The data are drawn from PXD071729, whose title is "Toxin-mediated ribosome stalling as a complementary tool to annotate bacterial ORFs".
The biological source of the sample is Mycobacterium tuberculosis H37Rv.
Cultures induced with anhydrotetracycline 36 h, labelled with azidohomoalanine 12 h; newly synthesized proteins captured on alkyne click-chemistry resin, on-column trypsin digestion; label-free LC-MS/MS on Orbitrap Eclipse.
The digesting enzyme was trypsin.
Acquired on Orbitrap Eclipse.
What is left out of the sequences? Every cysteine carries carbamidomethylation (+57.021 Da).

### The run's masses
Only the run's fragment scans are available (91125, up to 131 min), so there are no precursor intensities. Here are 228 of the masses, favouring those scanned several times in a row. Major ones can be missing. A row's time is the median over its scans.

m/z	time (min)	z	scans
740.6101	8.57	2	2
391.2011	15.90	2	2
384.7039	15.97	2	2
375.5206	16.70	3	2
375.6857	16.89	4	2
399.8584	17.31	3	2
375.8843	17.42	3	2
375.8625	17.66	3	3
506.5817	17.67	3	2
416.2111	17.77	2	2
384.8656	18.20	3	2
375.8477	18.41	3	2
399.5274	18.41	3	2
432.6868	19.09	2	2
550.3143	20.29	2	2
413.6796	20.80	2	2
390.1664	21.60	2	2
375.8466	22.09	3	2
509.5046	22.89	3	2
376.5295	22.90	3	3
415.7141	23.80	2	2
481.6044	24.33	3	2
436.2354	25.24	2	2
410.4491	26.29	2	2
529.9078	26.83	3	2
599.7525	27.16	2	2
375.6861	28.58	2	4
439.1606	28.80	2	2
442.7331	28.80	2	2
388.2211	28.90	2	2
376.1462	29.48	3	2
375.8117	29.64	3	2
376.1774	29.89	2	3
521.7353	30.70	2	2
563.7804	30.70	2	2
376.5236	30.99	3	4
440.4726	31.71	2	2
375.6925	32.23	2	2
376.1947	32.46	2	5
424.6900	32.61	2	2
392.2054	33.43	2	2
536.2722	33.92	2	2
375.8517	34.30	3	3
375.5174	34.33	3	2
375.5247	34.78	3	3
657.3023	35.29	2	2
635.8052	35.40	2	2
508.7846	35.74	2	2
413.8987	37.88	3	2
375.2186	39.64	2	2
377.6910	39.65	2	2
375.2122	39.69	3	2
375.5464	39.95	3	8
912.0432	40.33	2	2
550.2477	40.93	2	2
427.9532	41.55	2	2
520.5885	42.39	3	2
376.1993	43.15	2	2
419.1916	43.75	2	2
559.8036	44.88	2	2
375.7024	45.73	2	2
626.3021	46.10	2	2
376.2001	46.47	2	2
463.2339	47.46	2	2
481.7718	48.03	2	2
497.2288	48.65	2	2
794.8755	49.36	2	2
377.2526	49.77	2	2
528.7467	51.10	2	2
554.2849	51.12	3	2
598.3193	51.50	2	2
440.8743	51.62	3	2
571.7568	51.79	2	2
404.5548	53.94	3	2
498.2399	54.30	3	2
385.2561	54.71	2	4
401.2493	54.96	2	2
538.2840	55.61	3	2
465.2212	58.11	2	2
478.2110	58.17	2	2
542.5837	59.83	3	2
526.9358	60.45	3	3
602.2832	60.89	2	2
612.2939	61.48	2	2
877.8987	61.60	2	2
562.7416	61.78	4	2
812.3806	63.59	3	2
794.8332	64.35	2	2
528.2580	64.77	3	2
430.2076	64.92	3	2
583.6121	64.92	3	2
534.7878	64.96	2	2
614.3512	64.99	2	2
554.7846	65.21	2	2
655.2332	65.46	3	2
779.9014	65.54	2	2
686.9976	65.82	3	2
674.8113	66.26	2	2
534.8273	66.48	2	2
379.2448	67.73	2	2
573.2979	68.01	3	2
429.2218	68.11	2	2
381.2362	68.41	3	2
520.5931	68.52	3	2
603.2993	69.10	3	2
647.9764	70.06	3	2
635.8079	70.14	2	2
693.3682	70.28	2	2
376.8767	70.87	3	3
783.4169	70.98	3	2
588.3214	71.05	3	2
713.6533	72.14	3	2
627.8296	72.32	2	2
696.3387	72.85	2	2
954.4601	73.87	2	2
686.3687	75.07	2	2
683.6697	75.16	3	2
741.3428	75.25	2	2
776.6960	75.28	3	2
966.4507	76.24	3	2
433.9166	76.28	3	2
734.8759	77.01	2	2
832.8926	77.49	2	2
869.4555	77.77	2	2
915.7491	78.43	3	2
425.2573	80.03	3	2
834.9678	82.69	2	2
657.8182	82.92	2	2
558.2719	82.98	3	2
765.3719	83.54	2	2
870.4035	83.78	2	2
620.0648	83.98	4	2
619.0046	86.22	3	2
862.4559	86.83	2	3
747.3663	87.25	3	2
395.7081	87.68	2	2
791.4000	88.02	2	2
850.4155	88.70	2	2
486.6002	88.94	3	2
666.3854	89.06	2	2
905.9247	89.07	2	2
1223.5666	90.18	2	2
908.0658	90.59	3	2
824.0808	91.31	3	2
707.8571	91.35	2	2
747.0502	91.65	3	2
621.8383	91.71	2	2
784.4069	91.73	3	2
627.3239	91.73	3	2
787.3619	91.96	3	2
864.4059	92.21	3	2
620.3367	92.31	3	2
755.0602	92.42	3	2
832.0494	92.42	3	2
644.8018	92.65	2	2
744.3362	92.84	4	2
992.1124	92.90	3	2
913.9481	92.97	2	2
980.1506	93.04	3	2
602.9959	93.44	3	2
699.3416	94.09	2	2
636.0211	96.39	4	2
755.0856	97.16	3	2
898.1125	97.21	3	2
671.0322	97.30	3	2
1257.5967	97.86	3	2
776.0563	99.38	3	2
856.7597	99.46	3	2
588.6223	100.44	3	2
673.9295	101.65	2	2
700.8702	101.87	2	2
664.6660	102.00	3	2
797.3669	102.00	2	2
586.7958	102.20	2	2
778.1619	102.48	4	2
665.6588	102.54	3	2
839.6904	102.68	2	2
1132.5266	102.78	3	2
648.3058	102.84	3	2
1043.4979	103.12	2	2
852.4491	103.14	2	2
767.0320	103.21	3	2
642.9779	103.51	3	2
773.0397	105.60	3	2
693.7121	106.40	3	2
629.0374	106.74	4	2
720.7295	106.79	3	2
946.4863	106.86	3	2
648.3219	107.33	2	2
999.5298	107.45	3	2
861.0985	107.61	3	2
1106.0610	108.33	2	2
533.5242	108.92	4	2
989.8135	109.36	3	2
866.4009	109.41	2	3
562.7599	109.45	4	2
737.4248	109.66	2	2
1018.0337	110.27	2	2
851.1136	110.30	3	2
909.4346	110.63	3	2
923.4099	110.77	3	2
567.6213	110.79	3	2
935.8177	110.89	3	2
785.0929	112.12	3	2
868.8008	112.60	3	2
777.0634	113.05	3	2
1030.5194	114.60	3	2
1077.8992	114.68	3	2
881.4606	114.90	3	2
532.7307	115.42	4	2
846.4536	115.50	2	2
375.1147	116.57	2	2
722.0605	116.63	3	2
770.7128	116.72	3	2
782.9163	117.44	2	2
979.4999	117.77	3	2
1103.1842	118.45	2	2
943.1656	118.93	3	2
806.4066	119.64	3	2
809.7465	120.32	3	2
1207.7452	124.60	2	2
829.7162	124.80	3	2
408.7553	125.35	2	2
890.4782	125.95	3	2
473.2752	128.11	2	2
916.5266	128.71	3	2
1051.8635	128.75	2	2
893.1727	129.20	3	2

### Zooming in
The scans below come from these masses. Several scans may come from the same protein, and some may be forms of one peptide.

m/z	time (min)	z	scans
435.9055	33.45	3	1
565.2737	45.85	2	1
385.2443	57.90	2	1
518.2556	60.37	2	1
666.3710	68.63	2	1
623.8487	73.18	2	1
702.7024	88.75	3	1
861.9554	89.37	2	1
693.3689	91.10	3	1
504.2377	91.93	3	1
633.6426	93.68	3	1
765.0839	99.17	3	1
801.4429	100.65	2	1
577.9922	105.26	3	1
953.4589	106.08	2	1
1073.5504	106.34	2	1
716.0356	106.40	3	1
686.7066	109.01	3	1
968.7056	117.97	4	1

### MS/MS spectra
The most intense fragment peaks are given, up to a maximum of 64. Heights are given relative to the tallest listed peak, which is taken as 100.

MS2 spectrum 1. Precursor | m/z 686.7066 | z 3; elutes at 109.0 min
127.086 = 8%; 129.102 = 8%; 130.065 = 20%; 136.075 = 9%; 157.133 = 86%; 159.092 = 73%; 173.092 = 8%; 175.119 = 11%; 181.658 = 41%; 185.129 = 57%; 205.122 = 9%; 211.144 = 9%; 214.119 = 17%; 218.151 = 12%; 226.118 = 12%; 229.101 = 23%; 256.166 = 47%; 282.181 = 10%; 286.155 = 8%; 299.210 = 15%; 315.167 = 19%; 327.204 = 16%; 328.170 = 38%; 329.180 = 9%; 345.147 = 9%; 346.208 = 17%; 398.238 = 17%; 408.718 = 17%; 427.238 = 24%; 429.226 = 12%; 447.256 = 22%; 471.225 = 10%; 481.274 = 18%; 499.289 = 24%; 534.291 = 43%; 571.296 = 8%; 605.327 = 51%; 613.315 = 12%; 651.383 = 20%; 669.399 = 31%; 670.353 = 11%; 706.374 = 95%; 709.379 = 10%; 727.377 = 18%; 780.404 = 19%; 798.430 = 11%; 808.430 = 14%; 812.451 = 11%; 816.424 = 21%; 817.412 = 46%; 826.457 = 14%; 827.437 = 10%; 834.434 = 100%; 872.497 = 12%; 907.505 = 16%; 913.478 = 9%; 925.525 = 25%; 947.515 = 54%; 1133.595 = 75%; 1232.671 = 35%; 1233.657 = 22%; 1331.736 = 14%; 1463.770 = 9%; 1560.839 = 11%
Identified fragments:
834.434 → y8
706.374 → y7
157.133 → a2
1133.595 → y10
159.092 → immonium W
185.129 → b2
947.515 → y9
605.327 → y6
256.166 → b3
817.412 → y8-NH3
534.291 → y5
328.170 → internal PMV
1232.671 → y11
925.525 → b10
499.289 → b6
427.238 → internal PMVV
229.101 → internal PM
447.256 → y4
816.424 → y8-H2O
315.167 → internal AAAT
780.404 → y14 2+
481.274 → b6-H2O
727.377 → b8
408.718 → y8-H2O 2+
398.238 → b5
214.119 → internal AAA
346.208 → y3
327.204 → b4
907.505 → b10-H2O
299.210 → a4
826.457 → b9
1331.736 → y12
808.430 → b9-H2O
613.315 → internal PMVVW
218.151 → y2
709.379 → b8-H2O
329.180 → y3-NH3
129.102 → y1-H2O
173.092 → internal AT
286.155 → internal VW
Candidate: ALAAATPMVVWLQTASTQAK - firm, 99%

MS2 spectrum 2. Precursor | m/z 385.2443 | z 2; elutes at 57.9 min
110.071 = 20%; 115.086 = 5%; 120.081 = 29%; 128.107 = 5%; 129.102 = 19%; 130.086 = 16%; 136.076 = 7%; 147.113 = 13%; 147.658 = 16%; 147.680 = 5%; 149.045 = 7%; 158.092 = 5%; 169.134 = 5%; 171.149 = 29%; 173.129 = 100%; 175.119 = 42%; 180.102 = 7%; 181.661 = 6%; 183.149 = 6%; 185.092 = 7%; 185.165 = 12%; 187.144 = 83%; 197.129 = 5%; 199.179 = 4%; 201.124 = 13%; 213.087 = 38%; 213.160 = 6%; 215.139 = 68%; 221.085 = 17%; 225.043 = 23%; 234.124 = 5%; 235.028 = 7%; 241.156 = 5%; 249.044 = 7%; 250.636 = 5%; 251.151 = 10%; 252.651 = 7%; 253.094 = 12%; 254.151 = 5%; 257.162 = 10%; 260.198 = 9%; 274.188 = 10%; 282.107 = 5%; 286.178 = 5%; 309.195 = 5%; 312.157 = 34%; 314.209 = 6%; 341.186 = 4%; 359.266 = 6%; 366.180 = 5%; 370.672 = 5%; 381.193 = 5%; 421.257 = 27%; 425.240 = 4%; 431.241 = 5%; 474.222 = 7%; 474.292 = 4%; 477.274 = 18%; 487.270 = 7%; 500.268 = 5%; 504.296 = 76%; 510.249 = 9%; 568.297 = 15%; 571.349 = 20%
Identified fragments:
171.149 → a2
571.349 → y5
129.102 → y1-H2O
130.086 → y1-NH3
147.113 → y1
260.198 → y2
359.266 → y3
286.178 → y5 2+
474.292 → y4
Candidate: VVPDVLK - good, 90%

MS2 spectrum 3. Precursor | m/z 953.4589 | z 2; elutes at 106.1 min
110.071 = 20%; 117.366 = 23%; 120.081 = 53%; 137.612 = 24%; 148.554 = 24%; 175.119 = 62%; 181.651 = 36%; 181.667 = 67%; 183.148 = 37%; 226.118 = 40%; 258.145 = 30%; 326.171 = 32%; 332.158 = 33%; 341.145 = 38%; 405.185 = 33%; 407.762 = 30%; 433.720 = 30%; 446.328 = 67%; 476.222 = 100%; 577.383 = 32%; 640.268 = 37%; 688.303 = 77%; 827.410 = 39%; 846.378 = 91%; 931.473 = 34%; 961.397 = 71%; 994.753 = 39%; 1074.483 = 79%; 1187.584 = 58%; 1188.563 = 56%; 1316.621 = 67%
Identified fragments:
476.222 → b5
846.378 → y7
1074.483 → y9
688.303 → y5
961.397 → y8
1316.621 → y11
175.119 → y1
1187.584 → y10
405.185 → b4
258.145 → b3
Candidate: SGIM(ox)ALELLDGTPDWDR at M+1 - firm, 99%

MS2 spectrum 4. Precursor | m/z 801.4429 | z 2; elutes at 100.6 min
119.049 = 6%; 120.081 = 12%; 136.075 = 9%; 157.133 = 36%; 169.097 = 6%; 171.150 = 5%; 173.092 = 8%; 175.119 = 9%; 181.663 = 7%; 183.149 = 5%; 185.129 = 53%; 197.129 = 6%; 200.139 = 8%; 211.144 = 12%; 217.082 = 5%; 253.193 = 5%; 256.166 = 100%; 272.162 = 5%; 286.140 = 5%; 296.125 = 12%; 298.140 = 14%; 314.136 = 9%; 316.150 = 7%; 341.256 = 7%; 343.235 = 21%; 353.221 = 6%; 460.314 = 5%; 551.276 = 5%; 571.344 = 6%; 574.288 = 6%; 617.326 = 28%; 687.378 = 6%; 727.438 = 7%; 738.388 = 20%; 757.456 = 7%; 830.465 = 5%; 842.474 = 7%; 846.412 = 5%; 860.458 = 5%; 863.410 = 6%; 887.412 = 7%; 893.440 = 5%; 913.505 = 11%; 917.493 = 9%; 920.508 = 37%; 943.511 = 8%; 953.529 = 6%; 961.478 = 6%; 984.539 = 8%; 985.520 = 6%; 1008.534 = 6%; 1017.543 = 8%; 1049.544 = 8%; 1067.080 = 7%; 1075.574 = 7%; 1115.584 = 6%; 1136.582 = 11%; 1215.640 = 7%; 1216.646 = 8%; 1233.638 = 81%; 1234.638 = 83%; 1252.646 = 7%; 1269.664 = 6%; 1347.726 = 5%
Identified fragments:
256.166 → b3
1234.638 → y11 13C
1233.638 → y11
185.129 → b2
920.508 → y8
157.133 → a2
617.326 → y11 2+
298.140 → internal EPA
296.125 → internal PSE-H2O
211.144 → internal LP
1136.582 → y10
136.075 → immonium Y
314.136 → internal PSE
1049.544 → y9
574.288 → internal PAEYL
169.097 → internal PA
217.082 → internal SE
183.149 → internal LP-CO
460.314 → y4
Candidate: ALALPSEPAEYLLSK - firm, 99%

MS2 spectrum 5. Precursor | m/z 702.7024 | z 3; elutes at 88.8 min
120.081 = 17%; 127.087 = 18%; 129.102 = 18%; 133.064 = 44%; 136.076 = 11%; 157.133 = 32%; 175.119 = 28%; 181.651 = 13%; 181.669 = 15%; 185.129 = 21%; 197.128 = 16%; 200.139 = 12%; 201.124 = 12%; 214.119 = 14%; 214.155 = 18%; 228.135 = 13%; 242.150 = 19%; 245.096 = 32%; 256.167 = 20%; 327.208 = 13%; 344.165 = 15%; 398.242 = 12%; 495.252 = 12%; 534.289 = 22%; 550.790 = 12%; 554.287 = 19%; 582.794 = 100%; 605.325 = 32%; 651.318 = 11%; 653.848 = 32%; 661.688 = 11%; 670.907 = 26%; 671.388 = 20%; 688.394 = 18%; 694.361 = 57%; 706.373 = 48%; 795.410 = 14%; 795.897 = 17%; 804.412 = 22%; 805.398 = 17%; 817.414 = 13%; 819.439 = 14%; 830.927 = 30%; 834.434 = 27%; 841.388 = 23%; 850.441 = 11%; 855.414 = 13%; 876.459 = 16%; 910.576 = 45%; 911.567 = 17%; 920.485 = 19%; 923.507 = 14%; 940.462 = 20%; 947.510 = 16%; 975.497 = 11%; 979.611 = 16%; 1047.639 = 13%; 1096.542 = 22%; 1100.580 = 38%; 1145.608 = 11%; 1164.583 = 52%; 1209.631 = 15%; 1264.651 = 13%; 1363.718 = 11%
Relative to scan 1, the neutral mass is about 47.99 Da heavier. The peaks in common include that scan's b3, b4, b5, y5, y6, y7, y8 and y9. Moved by the same mass, divided by the ion's charge: scan 1's y14 2+ to 804.412.
Identified fragments:
706.373 → y7
157.133 → a2
605.325 → y6
834.434 → y8
534.289 → y5
804.412 → y14 2+
185.129 → b2
256.167 → b3
129.102 → y1-H2O
795.897 → y14-NH3 2+
947.510 → y9
344.165 → internal PM(ox)V
214.119 → internal AAA
923.507 → b10-H2O
795.410 → y14-H2O 2+
1264.651 → y11
327.208 → b4
817.414 → y8-NH3
200.139 → y2-H2O
201.124 → y2-NH3
398.242 → b5
1363.718 → y12
Candidate: ALAAATPM(ox)VVW(diox)LQTASTQAK - good, 90%

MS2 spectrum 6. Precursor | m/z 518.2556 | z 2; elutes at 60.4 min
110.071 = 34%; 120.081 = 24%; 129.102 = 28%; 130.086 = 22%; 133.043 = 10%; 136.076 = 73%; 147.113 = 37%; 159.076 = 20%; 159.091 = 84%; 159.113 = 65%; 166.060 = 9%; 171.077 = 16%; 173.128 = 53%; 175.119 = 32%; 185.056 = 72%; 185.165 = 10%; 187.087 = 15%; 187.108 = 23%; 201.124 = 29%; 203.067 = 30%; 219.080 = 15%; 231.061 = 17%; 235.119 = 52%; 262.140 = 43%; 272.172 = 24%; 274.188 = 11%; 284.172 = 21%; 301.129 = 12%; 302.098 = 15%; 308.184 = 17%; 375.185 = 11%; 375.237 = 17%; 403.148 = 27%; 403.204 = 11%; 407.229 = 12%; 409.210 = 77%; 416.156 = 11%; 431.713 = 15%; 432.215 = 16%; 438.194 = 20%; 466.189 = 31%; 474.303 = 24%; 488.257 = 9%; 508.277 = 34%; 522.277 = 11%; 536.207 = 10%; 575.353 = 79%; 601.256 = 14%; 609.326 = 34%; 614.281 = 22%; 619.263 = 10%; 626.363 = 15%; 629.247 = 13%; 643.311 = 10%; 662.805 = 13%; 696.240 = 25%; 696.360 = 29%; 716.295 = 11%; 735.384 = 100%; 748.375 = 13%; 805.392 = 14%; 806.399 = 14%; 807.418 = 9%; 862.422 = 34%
Identified fragments:
735.384 → y6
159.091 → immonium W
575.353 → y5
175.119 → y1
474.303 → y4
375.237 → y3
301.129 → b3
274.188 → y2
133.043 → immonium C(cam)
Candidate: GGWCTVTVR - firm, 99%
Further peaks fit a co-eluting peptide: DDPHACYSTVFDK/3 at m/z 518.89, with y1 147.113, b2 231.061, y2 262.140, y3 409.210, y4 508.277, b5 536.207, y5 609.326, b6 696.240, y6 696.360

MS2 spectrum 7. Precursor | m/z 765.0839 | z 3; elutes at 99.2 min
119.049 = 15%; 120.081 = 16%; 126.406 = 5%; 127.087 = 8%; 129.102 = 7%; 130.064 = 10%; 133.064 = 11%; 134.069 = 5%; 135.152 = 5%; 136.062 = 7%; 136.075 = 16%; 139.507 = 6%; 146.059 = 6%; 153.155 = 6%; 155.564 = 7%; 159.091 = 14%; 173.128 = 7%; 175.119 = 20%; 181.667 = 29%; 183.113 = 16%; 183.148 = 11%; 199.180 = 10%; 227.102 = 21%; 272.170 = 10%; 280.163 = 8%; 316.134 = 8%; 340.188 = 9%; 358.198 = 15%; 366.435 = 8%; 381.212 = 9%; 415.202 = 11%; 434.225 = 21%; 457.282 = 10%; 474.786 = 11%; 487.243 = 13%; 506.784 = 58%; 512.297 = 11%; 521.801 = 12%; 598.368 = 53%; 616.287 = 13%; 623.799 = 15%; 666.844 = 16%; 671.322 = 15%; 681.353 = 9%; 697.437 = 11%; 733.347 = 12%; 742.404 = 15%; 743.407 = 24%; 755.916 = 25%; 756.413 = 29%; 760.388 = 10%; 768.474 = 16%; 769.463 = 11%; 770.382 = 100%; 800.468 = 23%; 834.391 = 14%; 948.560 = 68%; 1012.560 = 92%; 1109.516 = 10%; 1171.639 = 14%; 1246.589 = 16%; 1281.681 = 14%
Identified fragments:
770.382 → b7
1012.560 → y9
948.560 → y9-CH4SO
506.784 → y9 2+
598.368 → y5
434.225 → b8 2+
175.119 → y1
136.075 → immonium Y
768.474 → y7
671.322 → b6
1281.681 → b12
697.437 → y6
415.202 → internal PM(ox)AV
474.786 → y9-CH4SO 2+
316.134 → internal PM(ox)A
Candidate: YHEALGVPISTLPM(ox)AVPVNLR - good, 90%

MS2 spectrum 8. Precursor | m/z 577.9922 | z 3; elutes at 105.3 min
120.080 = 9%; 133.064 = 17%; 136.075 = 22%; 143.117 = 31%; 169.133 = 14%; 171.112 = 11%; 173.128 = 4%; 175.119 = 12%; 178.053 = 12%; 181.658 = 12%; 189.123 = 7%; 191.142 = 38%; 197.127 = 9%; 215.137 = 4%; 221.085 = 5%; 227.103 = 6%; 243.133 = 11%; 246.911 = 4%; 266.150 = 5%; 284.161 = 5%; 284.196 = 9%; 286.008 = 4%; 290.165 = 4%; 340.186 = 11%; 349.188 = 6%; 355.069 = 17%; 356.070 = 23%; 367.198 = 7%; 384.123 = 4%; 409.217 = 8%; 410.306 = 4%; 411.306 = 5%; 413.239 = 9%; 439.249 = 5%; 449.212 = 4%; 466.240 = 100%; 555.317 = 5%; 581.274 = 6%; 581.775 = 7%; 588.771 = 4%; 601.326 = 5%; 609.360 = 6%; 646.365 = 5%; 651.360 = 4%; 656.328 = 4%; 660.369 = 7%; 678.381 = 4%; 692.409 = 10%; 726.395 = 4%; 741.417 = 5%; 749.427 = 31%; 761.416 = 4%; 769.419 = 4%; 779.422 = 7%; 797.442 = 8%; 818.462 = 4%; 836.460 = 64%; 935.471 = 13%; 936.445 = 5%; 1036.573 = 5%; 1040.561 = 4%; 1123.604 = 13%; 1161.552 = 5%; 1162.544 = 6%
Identified fragments:
466.240 → y4
836.460 → y8
143.117 → a2
749.427 → y7
136.075 → immonium Y
169.133 → internal PV-CO
1123.604 → y11
175.119 → y1
243.133 → internal LE
171.112 → b2
340.186 → internal LEP
692.409 → y6
413.239 → b4
284.196 → b3
197.127 → internal PV
409.217 → y3
797.442 → b8
779.422 → b8-H2O
660.369 → y13 2+
227.103 → internal EP
609.360 → b6
284.161 → internal PVS
266.150 → internal PVS-H2O
1036.573 → y10
678.381 → b7-H2O
215.137 → internal LE-CO
1040.561 → b11
449.212 → y4-NH3
290.165 → y5 2+
651.360 → y13-H2O 2+
Candidate: AVLEPVSTVSGILGYAR - firm, 99%

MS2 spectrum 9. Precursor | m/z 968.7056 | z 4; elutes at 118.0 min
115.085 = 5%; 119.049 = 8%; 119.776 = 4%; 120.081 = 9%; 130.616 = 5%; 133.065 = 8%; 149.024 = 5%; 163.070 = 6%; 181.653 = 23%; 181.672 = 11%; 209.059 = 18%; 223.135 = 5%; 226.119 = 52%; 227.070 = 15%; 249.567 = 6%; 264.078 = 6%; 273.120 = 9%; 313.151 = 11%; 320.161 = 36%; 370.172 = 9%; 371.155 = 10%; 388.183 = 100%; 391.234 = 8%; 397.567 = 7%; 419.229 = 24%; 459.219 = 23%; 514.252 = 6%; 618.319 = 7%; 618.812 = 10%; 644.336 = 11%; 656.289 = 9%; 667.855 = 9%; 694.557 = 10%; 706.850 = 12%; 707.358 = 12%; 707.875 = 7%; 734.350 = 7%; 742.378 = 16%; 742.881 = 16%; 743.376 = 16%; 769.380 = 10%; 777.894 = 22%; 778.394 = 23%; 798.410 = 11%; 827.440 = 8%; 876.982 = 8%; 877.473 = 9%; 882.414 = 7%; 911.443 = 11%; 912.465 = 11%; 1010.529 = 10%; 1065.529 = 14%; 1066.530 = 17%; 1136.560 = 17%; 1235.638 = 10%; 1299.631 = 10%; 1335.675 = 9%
Identified fragments:
388.183 → y4
320.161 → b3
419.229 → b4
459.219 → y5
1066.530 → b11-NH3
1065.529 → b11-H2O
644.336 → b6
313.151 → internal PQS
798.410 → b8
371.155 → y4-NH3
1299.631 → b13
877.473 → b9-H2O
370.172 → y4-H2O
273.120 → y3-H2O
120.081 → immonium F
391.234 → a4
163.070 → y2
Candidate: TAFVPQPGPSTSEIAAVVAELSDGAGAQEETDSAEAPQSG - tentative, 60%; else other - tentative, 40%

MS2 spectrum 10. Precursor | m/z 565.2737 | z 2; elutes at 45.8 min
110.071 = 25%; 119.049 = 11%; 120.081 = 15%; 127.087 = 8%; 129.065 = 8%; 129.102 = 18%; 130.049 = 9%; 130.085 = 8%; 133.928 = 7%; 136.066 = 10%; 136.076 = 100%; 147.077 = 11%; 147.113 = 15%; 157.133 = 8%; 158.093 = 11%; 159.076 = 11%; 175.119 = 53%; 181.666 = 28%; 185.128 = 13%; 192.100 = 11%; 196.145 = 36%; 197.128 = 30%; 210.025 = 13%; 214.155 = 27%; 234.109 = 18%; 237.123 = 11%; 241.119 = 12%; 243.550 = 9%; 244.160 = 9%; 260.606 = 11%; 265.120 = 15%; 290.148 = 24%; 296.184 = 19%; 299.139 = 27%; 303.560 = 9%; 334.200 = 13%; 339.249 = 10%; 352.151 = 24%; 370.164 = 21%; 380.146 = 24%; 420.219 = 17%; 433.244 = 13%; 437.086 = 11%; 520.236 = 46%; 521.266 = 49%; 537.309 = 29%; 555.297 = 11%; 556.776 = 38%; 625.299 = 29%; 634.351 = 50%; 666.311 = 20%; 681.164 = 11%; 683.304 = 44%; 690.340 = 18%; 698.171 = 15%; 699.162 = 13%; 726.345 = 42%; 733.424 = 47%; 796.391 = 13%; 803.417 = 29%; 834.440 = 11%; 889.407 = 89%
Identified fragments: no assignments
Candidate: no reliable match

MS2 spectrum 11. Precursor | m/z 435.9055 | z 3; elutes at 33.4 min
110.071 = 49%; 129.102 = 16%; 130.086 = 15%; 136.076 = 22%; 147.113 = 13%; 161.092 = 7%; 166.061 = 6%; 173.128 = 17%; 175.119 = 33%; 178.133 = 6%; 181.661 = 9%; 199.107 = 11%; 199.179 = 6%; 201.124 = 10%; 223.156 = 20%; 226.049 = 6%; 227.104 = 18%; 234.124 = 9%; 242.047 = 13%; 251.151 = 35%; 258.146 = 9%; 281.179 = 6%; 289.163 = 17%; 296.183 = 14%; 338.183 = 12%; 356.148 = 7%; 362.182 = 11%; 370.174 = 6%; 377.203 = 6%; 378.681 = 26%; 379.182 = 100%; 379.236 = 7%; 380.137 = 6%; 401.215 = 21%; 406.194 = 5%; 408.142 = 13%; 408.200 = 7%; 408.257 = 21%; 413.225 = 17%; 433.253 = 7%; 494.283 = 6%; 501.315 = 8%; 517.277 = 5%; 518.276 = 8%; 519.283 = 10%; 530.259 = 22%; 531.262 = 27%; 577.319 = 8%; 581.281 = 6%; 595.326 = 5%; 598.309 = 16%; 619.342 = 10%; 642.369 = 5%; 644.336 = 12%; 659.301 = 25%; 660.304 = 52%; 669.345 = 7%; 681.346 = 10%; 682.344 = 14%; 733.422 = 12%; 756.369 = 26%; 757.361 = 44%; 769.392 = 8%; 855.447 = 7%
Identified fragments:
110.071 → immonium H
251.151 → b2
175.119 → y1
756.369 → y7
223.156 → a2
413.225 → y3
598.309 → y5
338.183 → b3
519.283 → y10-H2O 2+
258.146 → internal VSA
669.345 → y6
855.447 → y8
433.253 → b4-H2O
581.281 → y5-NH3
370.174 → y7-NH3 2+
Candidate: LHSLVSAGQTHR - firm, 99%

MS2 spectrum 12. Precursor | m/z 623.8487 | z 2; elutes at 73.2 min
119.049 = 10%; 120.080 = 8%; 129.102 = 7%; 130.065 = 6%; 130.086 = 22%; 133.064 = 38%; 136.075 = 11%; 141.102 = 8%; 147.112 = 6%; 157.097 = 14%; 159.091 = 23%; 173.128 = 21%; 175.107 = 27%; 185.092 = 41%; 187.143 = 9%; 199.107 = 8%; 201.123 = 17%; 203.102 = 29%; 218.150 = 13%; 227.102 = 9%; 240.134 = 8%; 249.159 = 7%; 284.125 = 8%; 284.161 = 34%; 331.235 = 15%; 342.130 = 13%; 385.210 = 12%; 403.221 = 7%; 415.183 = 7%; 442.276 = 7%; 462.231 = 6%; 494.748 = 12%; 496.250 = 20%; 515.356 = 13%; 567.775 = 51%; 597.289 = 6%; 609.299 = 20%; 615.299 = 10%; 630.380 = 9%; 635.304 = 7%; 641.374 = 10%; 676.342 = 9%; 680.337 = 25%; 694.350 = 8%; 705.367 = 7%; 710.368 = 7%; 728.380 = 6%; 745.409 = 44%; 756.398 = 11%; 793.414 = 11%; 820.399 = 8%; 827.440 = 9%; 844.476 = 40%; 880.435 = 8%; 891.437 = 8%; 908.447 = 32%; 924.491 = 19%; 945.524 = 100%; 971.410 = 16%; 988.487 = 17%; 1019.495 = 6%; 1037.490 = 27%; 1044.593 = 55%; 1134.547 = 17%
Identified fragments:
945.524 → y9
1044.593 → y10
745.409 → y7
185.092 → b2-H2O
844.476 → y8
284.161 → b3-H2O
203.102 → b2
175.107 → a2
130.086 → y1-NH3
201.123 → y2-NH3
331.235 → y3
515.356 → y5
218.150 → y2
385.210 → b4-H2O
630.380 → y6
827.440 → y8-NH3
415.183 → internal DDAL
129.102 → y1-H2O
403.221 → b4
728.380 → y7-NH3
147.112 → y1
Candidate: TTVTVDDALLAK - firm, 99%

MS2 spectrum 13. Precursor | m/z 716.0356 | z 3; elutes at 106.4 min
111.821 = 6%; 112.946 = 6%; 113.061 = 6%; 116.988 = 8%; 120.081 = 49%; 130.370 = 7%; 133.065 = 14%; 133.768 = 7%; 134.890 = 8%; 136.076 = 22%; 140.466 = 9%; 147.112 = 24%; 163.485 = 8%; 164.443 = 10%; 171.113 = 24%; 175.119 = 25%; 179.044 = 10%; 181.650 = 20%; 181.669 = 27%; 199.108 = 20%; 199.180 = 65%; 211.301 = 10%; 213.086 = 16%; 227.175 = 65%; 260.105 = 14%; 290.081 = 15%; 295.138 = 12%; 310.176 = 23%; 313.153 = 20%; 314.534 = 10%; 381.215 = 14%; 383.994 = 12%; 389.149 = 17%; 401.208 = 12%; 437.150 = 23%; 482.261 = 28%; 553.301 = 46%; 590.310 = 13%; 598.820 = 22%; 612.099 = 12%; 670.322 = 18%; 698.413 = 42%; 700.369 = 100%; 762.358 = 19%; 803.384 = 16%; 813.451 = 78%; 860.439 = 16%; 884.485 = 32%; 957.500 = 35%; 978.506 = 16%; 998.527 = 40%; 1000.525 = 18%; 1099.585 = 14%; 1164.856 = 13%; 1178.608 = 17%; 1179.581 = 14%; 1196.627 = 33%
Identified fragments:
700.369 → y6
813.451 → y7
199.180 → a2
227.175 → b2
120.081 → immonium F
553.301 → y5
998.527 → y9
1196.627 → y11
884.485 → y8
482.261 → y4
147.112 → y1
171.113 → internal TP-CO
437.150 → internal CEF
310.176 → y2
598.820 → y11 2+
136.076 → immonium Y
313.153 → internal PTN
199.108 → internal TP
1178.608 → y11-H2O
389.149 → internal VCE
290.081 → internal CE
1099.585 → y10
260.105 → internal VC
381.215 → y3
590.310 → y11-NH3 2+
295.138 → internal PTN-H2O
Candidate: LLVCEFSTPTNALFATAYK - firm, 99%

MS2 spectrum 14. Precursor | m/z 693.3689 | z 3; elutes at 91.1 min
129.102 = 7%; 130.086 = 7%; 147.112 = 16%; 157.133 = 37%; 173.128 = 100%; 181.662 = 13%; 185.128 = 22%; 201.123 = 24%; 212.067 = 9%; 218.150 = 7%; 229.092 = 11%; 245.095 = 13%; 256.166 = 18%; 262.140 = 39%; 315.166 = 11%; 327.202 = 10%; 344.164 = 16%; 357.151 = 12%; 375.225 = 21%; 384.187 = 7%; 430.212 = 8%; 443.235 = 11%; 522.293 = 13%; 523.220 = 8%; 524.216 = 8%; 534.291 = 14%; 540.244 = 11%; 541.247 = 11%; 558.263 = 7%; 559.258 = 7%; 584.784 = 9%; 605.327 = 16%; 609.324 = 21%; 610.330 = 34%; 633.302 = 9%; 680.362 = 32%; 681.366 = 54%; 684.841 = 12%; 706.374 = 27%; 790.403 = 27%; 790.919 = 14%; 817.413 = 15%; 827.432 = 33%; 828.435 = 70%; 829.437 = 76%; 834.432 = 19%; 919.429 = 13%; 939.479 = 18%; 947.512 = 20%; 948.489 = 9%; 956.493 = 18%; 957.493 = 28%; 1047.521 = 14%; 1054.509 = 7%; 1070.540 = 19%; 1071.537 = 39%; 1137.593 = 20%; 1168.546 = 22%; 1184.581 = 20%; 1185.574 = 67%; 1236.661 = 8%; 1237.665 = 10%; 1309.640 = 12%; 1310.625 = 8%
Compared with scan 1, the neutral mass is about 19.99 Da heavier. Recurring here: scan 1's b3, b4, y2, y5, y6, y7, y8 and y9. Moved by the same mass, divided by the ion's charge: that scan's y14 2+ to 790.403.
Identified fragments:
157.133 → a2
790.403 → y14 2+
706.374 → y7
201.123 → y2-NH3
185.128 → b2
1137.593 → y10
947.512 → y9
834.432 → y8
256.166 → b3
344.164 → internal PM(ox)V
605.327 → y6
147.112 → y1
817.413 → y8-NH3
534.291 → y5
443.235 → internal PM(ox)VV
315.166 → internal AAAT
327.202 → b4
1237.665 → y11 13C
633.302 → internal PM(ox)VVW(kyn)
1236.661 → y11
218.150 → y2
129.102 → y1-H2O
130.086 → y1-NH3
Candidate: ALAAATPM(ox)VVW(kyn)LQTASTQAK - good, 90%

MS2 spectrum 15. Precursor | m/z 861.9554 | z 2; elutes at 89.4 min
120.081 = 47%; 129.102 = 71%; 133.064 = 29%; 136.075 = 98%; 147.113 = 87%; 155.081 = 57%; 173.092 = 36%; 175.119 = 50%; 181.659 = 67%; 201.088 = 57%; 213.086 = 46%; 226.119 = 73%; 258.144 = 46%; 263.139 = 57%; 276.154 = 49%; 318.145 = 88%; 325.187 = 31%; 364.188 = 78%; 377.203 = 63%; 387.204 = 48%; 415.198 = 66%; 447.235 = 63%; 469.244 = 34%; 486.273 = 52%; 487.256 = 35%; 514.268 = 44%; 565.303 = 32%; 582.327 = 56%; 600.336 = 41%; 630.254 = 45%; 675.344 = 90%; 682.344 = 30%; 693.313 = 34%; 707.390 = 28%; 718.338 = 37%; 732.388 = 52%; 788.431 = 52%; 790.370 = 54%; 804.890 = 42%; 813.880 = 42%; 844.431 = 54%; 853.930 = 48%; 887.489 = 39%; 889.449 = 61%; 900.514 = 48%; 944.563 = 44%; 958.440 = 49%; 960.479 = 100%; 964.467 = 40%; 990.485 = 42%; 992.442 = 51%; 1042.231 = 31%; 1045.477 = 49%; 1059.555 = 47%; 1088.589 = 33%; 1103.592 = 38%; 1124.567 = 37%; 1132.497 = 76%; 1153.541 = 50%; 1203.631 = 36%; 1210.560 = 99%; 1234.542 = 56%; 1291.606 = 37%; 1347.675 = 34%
Identified fragments:
136.075 → immonium Y
675.344 → y6
788.431 → y7
175.119 → y1
887.489 → y8
718.338 → b6-NH3
1203.631 → y11
Candidate: KYDLTNTVLSLGQDR - good, 90%

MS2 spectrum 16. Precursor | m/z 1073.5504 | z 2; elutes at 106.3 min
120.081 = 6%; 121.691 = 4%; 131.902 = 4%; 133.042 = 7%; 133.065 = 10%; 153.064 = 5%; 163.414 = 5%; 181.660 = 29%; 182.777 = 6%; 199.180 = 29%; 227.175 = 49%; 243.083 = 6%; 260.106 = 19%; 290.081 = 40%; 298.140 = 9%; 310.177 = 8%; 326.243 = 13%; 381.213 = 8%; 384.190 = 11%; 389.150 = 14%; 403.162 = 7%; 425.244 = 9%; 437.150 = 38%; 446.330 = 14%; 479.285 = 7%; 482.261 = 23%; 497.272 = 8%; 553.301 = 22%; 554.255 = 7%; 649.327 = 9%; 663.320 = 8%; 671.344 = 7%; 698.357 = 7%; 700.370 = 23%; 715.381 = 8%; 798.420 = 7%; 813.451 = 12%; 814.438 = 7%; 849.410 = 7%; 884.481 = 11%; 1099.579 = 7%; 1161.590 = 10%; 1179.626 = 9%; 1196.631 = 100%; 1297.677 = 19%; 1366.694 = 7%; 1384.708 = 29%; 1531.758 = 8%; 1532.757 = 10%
Same neutral mass as scan 13, in a different charge state and at about the same time. Shared peaks include scan 13's y3, y4, y5, y6, y7, y8, y10 and y11.
Identified fragments:
1196.631 → y11
227.175 → b2
290.081 → internal CE
437.150 → internal CEF
1384.708 → y13
199.180 → a2
700.370 → y6
482.261 → y4
553.301 → y5
260.106 → internal VC
1297.677 → y12
389.150 → internal VCE
326.243 → b3
813.451 → y7
384.190 → internal PTNA
884.481 → y8
310.177 → y2
381.213 → y3
497.272 → internal PTNAL
849.410 → b7
1366.694 → y13-H2O
133.042 → immonium C(cam)
1099.579 → y10
120.081 → immonium F
Candidate: LLVCEFSTPTNALFATAYK - firm, 99%

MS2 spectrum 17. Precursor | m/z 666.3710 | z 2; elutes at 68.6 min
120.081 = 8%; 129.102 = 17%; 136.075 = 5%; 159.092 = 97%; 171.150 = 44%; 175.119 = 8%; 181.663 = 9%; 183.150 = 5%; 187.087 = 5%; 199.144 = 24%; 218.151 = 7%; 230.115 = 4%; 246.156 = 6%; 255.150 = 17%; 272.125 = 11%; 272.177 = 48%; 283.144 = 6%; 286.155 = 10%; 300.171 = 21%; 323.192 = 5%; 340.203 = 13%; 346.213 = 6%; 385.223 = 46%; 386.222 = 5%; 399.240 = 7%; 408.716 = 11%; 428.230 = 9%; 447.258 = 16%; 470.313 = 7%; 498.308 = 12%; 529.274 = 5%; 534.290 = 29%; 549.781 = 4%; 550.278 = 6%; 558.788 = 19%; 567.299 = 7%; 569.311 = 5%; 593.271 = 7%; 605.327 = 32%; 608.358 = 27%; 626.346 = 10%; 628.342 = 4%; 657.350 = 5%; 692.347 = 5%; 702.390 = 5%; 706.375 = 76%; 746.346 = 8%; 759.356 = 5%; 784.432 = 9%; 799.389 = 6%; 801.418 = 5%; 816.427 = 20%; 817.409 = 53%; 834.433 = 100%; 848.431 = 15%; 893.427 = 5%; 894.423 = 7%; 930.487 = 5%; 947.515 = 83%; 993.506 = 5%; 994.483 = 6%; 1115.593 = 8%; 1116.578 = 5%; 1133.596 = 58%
Compared with scan 1, this peptide measures about 726.37 Da lighter. Recurring here: that scan's y3, y4, y5, y6, y7, y8, y9 and y10.
Identified fragments:
834.433 → y8
159.092 → immonium W
947.515 → y9
706.375 → y7
1133.596 → y10
817.409 → y8-NH3
272.177 → internal WL-CO
385.223 → b3
171.150 → a2
605.327 → y6
534.290 → y5
608.358 → b5-H2O
199.144 → b2
300.171 → internal WL
816.427 → y8-H2O
558.788 → y10-NH3 2+
129.102 → y1-H2O
447.258 → y4
498.308 → b4
408.716 → y8-H2O 2+
286.155 → internal VW
428.230 → internal WLQ
1115.593 → y10-H2O
218.151 → y2
399.240 → internal VWL
470.313 → a4
567.299 → y10 2+
346.213 → y3
1116.578 → y10-NH3
930.487 → y9-NH3
529.274 → internal WLQT
230.115 → internal QT
Candidate: VVWLQTASTQAK - firm, 99%

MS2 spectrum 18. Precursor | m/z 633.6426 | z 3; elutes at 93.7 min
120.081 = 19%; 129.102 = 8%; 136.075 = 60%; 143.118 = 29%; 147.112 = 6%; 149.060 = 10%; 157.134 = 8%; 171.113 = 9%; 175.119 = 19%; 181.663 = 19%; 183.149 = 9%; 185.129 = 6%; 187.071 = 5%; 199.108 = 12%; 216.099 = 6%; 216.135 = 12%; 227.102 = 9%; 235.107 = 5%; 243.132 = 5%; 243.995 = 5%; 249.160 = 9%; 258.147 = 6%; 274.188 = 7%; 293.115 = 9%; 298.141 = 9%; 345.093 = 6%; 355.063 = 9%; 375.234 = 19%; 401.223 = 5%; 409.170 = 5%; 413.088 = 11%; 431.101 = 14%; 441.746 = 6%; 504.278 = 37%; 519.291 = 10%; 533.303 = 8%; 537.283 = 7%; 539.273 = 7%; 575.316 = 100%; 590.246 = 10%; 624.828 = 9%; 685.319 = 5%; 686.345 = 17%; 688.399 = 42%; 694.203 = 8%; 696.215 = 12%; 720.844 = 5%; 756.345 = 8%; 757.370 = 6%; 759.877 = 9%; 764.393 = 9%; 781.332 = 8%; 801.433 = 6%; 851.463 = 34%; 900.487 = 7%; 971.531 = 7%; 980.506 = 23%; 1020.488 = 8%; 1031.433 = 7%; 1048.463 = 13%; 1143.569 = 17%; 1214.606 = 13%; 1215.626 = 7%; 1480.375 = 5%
Identified fragments:
575.316 → y5
136.075 → immonium Y
688.399 → y6
504.278 → y4
851.463 → y7
143.118 → a2
980.506 → y8
375.234 → y3
175.119 → y1
1143.569 → y9
1048.463 → b10
1214.606 → y10
199.108 → internal PE-CO
590.246 → internal PEAYE
227.102 → internal PE
171.113 → b2
293.115 → internal YE
298.141 → internal PEA
157.134 → internal LA-CO
1031.433 → b10-NH3
258.147 → b3
185.129 → internal LA
685.319 → b7
235.107 → internal AY
Candidate: AVSSNPEAYEYLAESIR - firm, 99%

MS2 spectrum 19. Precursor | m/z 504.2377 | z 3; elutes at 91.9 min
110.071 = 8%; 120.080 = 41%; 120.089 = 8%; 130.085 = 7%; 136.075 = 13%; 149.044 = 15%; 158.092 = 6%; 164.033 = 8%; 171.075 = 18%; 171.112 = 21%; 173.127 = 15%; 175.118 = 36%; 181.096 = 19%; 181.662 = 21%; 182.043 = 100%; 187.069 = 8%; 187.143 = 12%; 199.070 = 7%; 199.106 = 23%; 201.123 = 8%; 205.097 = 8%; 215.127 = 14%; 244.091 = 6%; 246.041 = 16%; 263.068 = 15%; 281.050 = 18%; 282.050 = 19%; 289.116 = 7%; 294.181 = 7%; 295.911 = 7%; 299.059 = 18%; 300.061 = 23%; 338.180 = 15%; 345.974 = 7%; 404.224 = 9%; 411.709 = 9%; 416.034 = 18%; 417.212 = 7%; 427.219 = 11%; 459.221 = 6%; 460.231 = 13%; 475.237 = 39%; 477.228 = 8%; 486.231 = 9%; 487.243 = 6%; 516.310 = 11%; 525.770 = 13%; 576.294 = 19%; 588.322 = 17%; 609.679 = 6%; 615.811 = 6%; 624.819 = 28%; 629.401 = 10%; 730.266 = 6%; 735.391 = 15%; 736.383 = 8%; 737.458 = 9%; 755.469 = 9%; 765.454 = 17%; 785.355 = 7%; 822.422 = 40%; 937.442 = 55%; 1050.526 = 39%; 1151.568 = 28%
Identified fragments:
937.442 → y7
120.080 → immonium F
822.422 → y6
475.237 → y3
1050.526 → y8
175.118 → y1
1151.568 → y9
624.819 → y10 2+
199.106 → internal PT
171.112 → internal PT-CO
181.096 → internal PT-H2O
576.294 → y9 2+
588.322 → y4
263.068 → b2
735.391 → y5
338.180 → y2
136.075 → immonium Y
525.770 → y8 2+
427.219 → internal PTLD
411.709 → y6 2+
110.071 → immonium H
199.070 → b2-CH4SO
459.221 → internal M(ox)PTL
158.092 → y1-NH3
615.811 → y10-H2O 2+
Candidate: DM(ox)PTLDSFLHYR - firm, 99%

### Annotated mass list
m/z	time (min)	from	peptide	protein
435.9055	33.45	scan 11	LHSLVSAGQTHR	Conserved protein (O53404)
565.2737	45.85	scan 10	unassigned	-
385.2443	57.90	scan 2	VVPDVLK	cysteine-S-conjugate beta-lyase (O53620)
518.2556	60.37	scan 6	GGWCTVTVR	Rv2484c
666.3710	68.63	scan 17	VVWLQTASTQAK	PPE68
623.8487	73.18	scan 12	TTVTVDDALLAK	vapB32
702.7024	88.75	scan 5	ALAAATPM(ox)VVW(diox)LQTASTQAK	PPE68
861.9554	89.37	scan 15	KYDLTNTVLSLGQDR	menG
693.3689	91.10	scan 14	ALAAATPM(ox)VVW(kyn)LQTASTQAK	PPE68
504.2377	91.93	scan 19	DM(ox)PTLDSFLHYR	orn
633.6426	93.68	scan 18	AVSSNPEAYEYLAESIR	menG
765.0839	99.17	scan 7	YHEALGVPISTLPM(ox)AVPVNLR	Rv2484c
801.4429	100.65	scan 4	ALALPSEPAEYLLSK	cysteine-S-conjugate beta-lyase (O53620)
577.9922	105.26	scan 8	AVLEPVSTVSGILGYAR	Rv2484c
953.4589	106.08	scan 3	SGIM(ox)ALELLDGTPDWDR at M+1	Rv2484c
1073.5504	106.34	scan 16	LLVCEFSTPTNALFATAYK	menG
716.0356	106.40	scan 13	LLVCEFSTPTNALFATAYK	menG
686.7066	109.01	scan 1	ALAAATPMVVWLQTASTQAK	PPE68
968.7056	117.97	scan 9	TAFVPQPGPSTSEIAAVVAELSDGAGAQEETDSAEAPQSG (uncertain)	orn, if the peptide is right

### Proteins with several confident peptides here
- Scans 1, 5, 14 and 17: 2 peptides of PPE family immunomodulator PPE68 (PPE68, P9WHW9). These scans cover residues 64-83 of its 368 residues.
- Scans 2 and 4: 2 peptides of cysteine-S-conjugate beta-lyase (Rv0075, O53620). These scans cover residues 91-97 and 329-343 of its 390 residues.
- Scans 3, 6, 7 and 8: 4 peptides of Putative diacyglycerol O-acyltransferase Rv2484c (Rv2484c, P9WKB3). These scans cover residues 32-48, 216-232, 293-313 and 429-437 of its 491 residues.
- Scans 13, 15, 16 and 18: 3 peptides of Demethylmenaquinone methyltransferase (menG, P9WFR3). These scans cover residues 23-37, 143-161 and 174-190 of its 234 residues.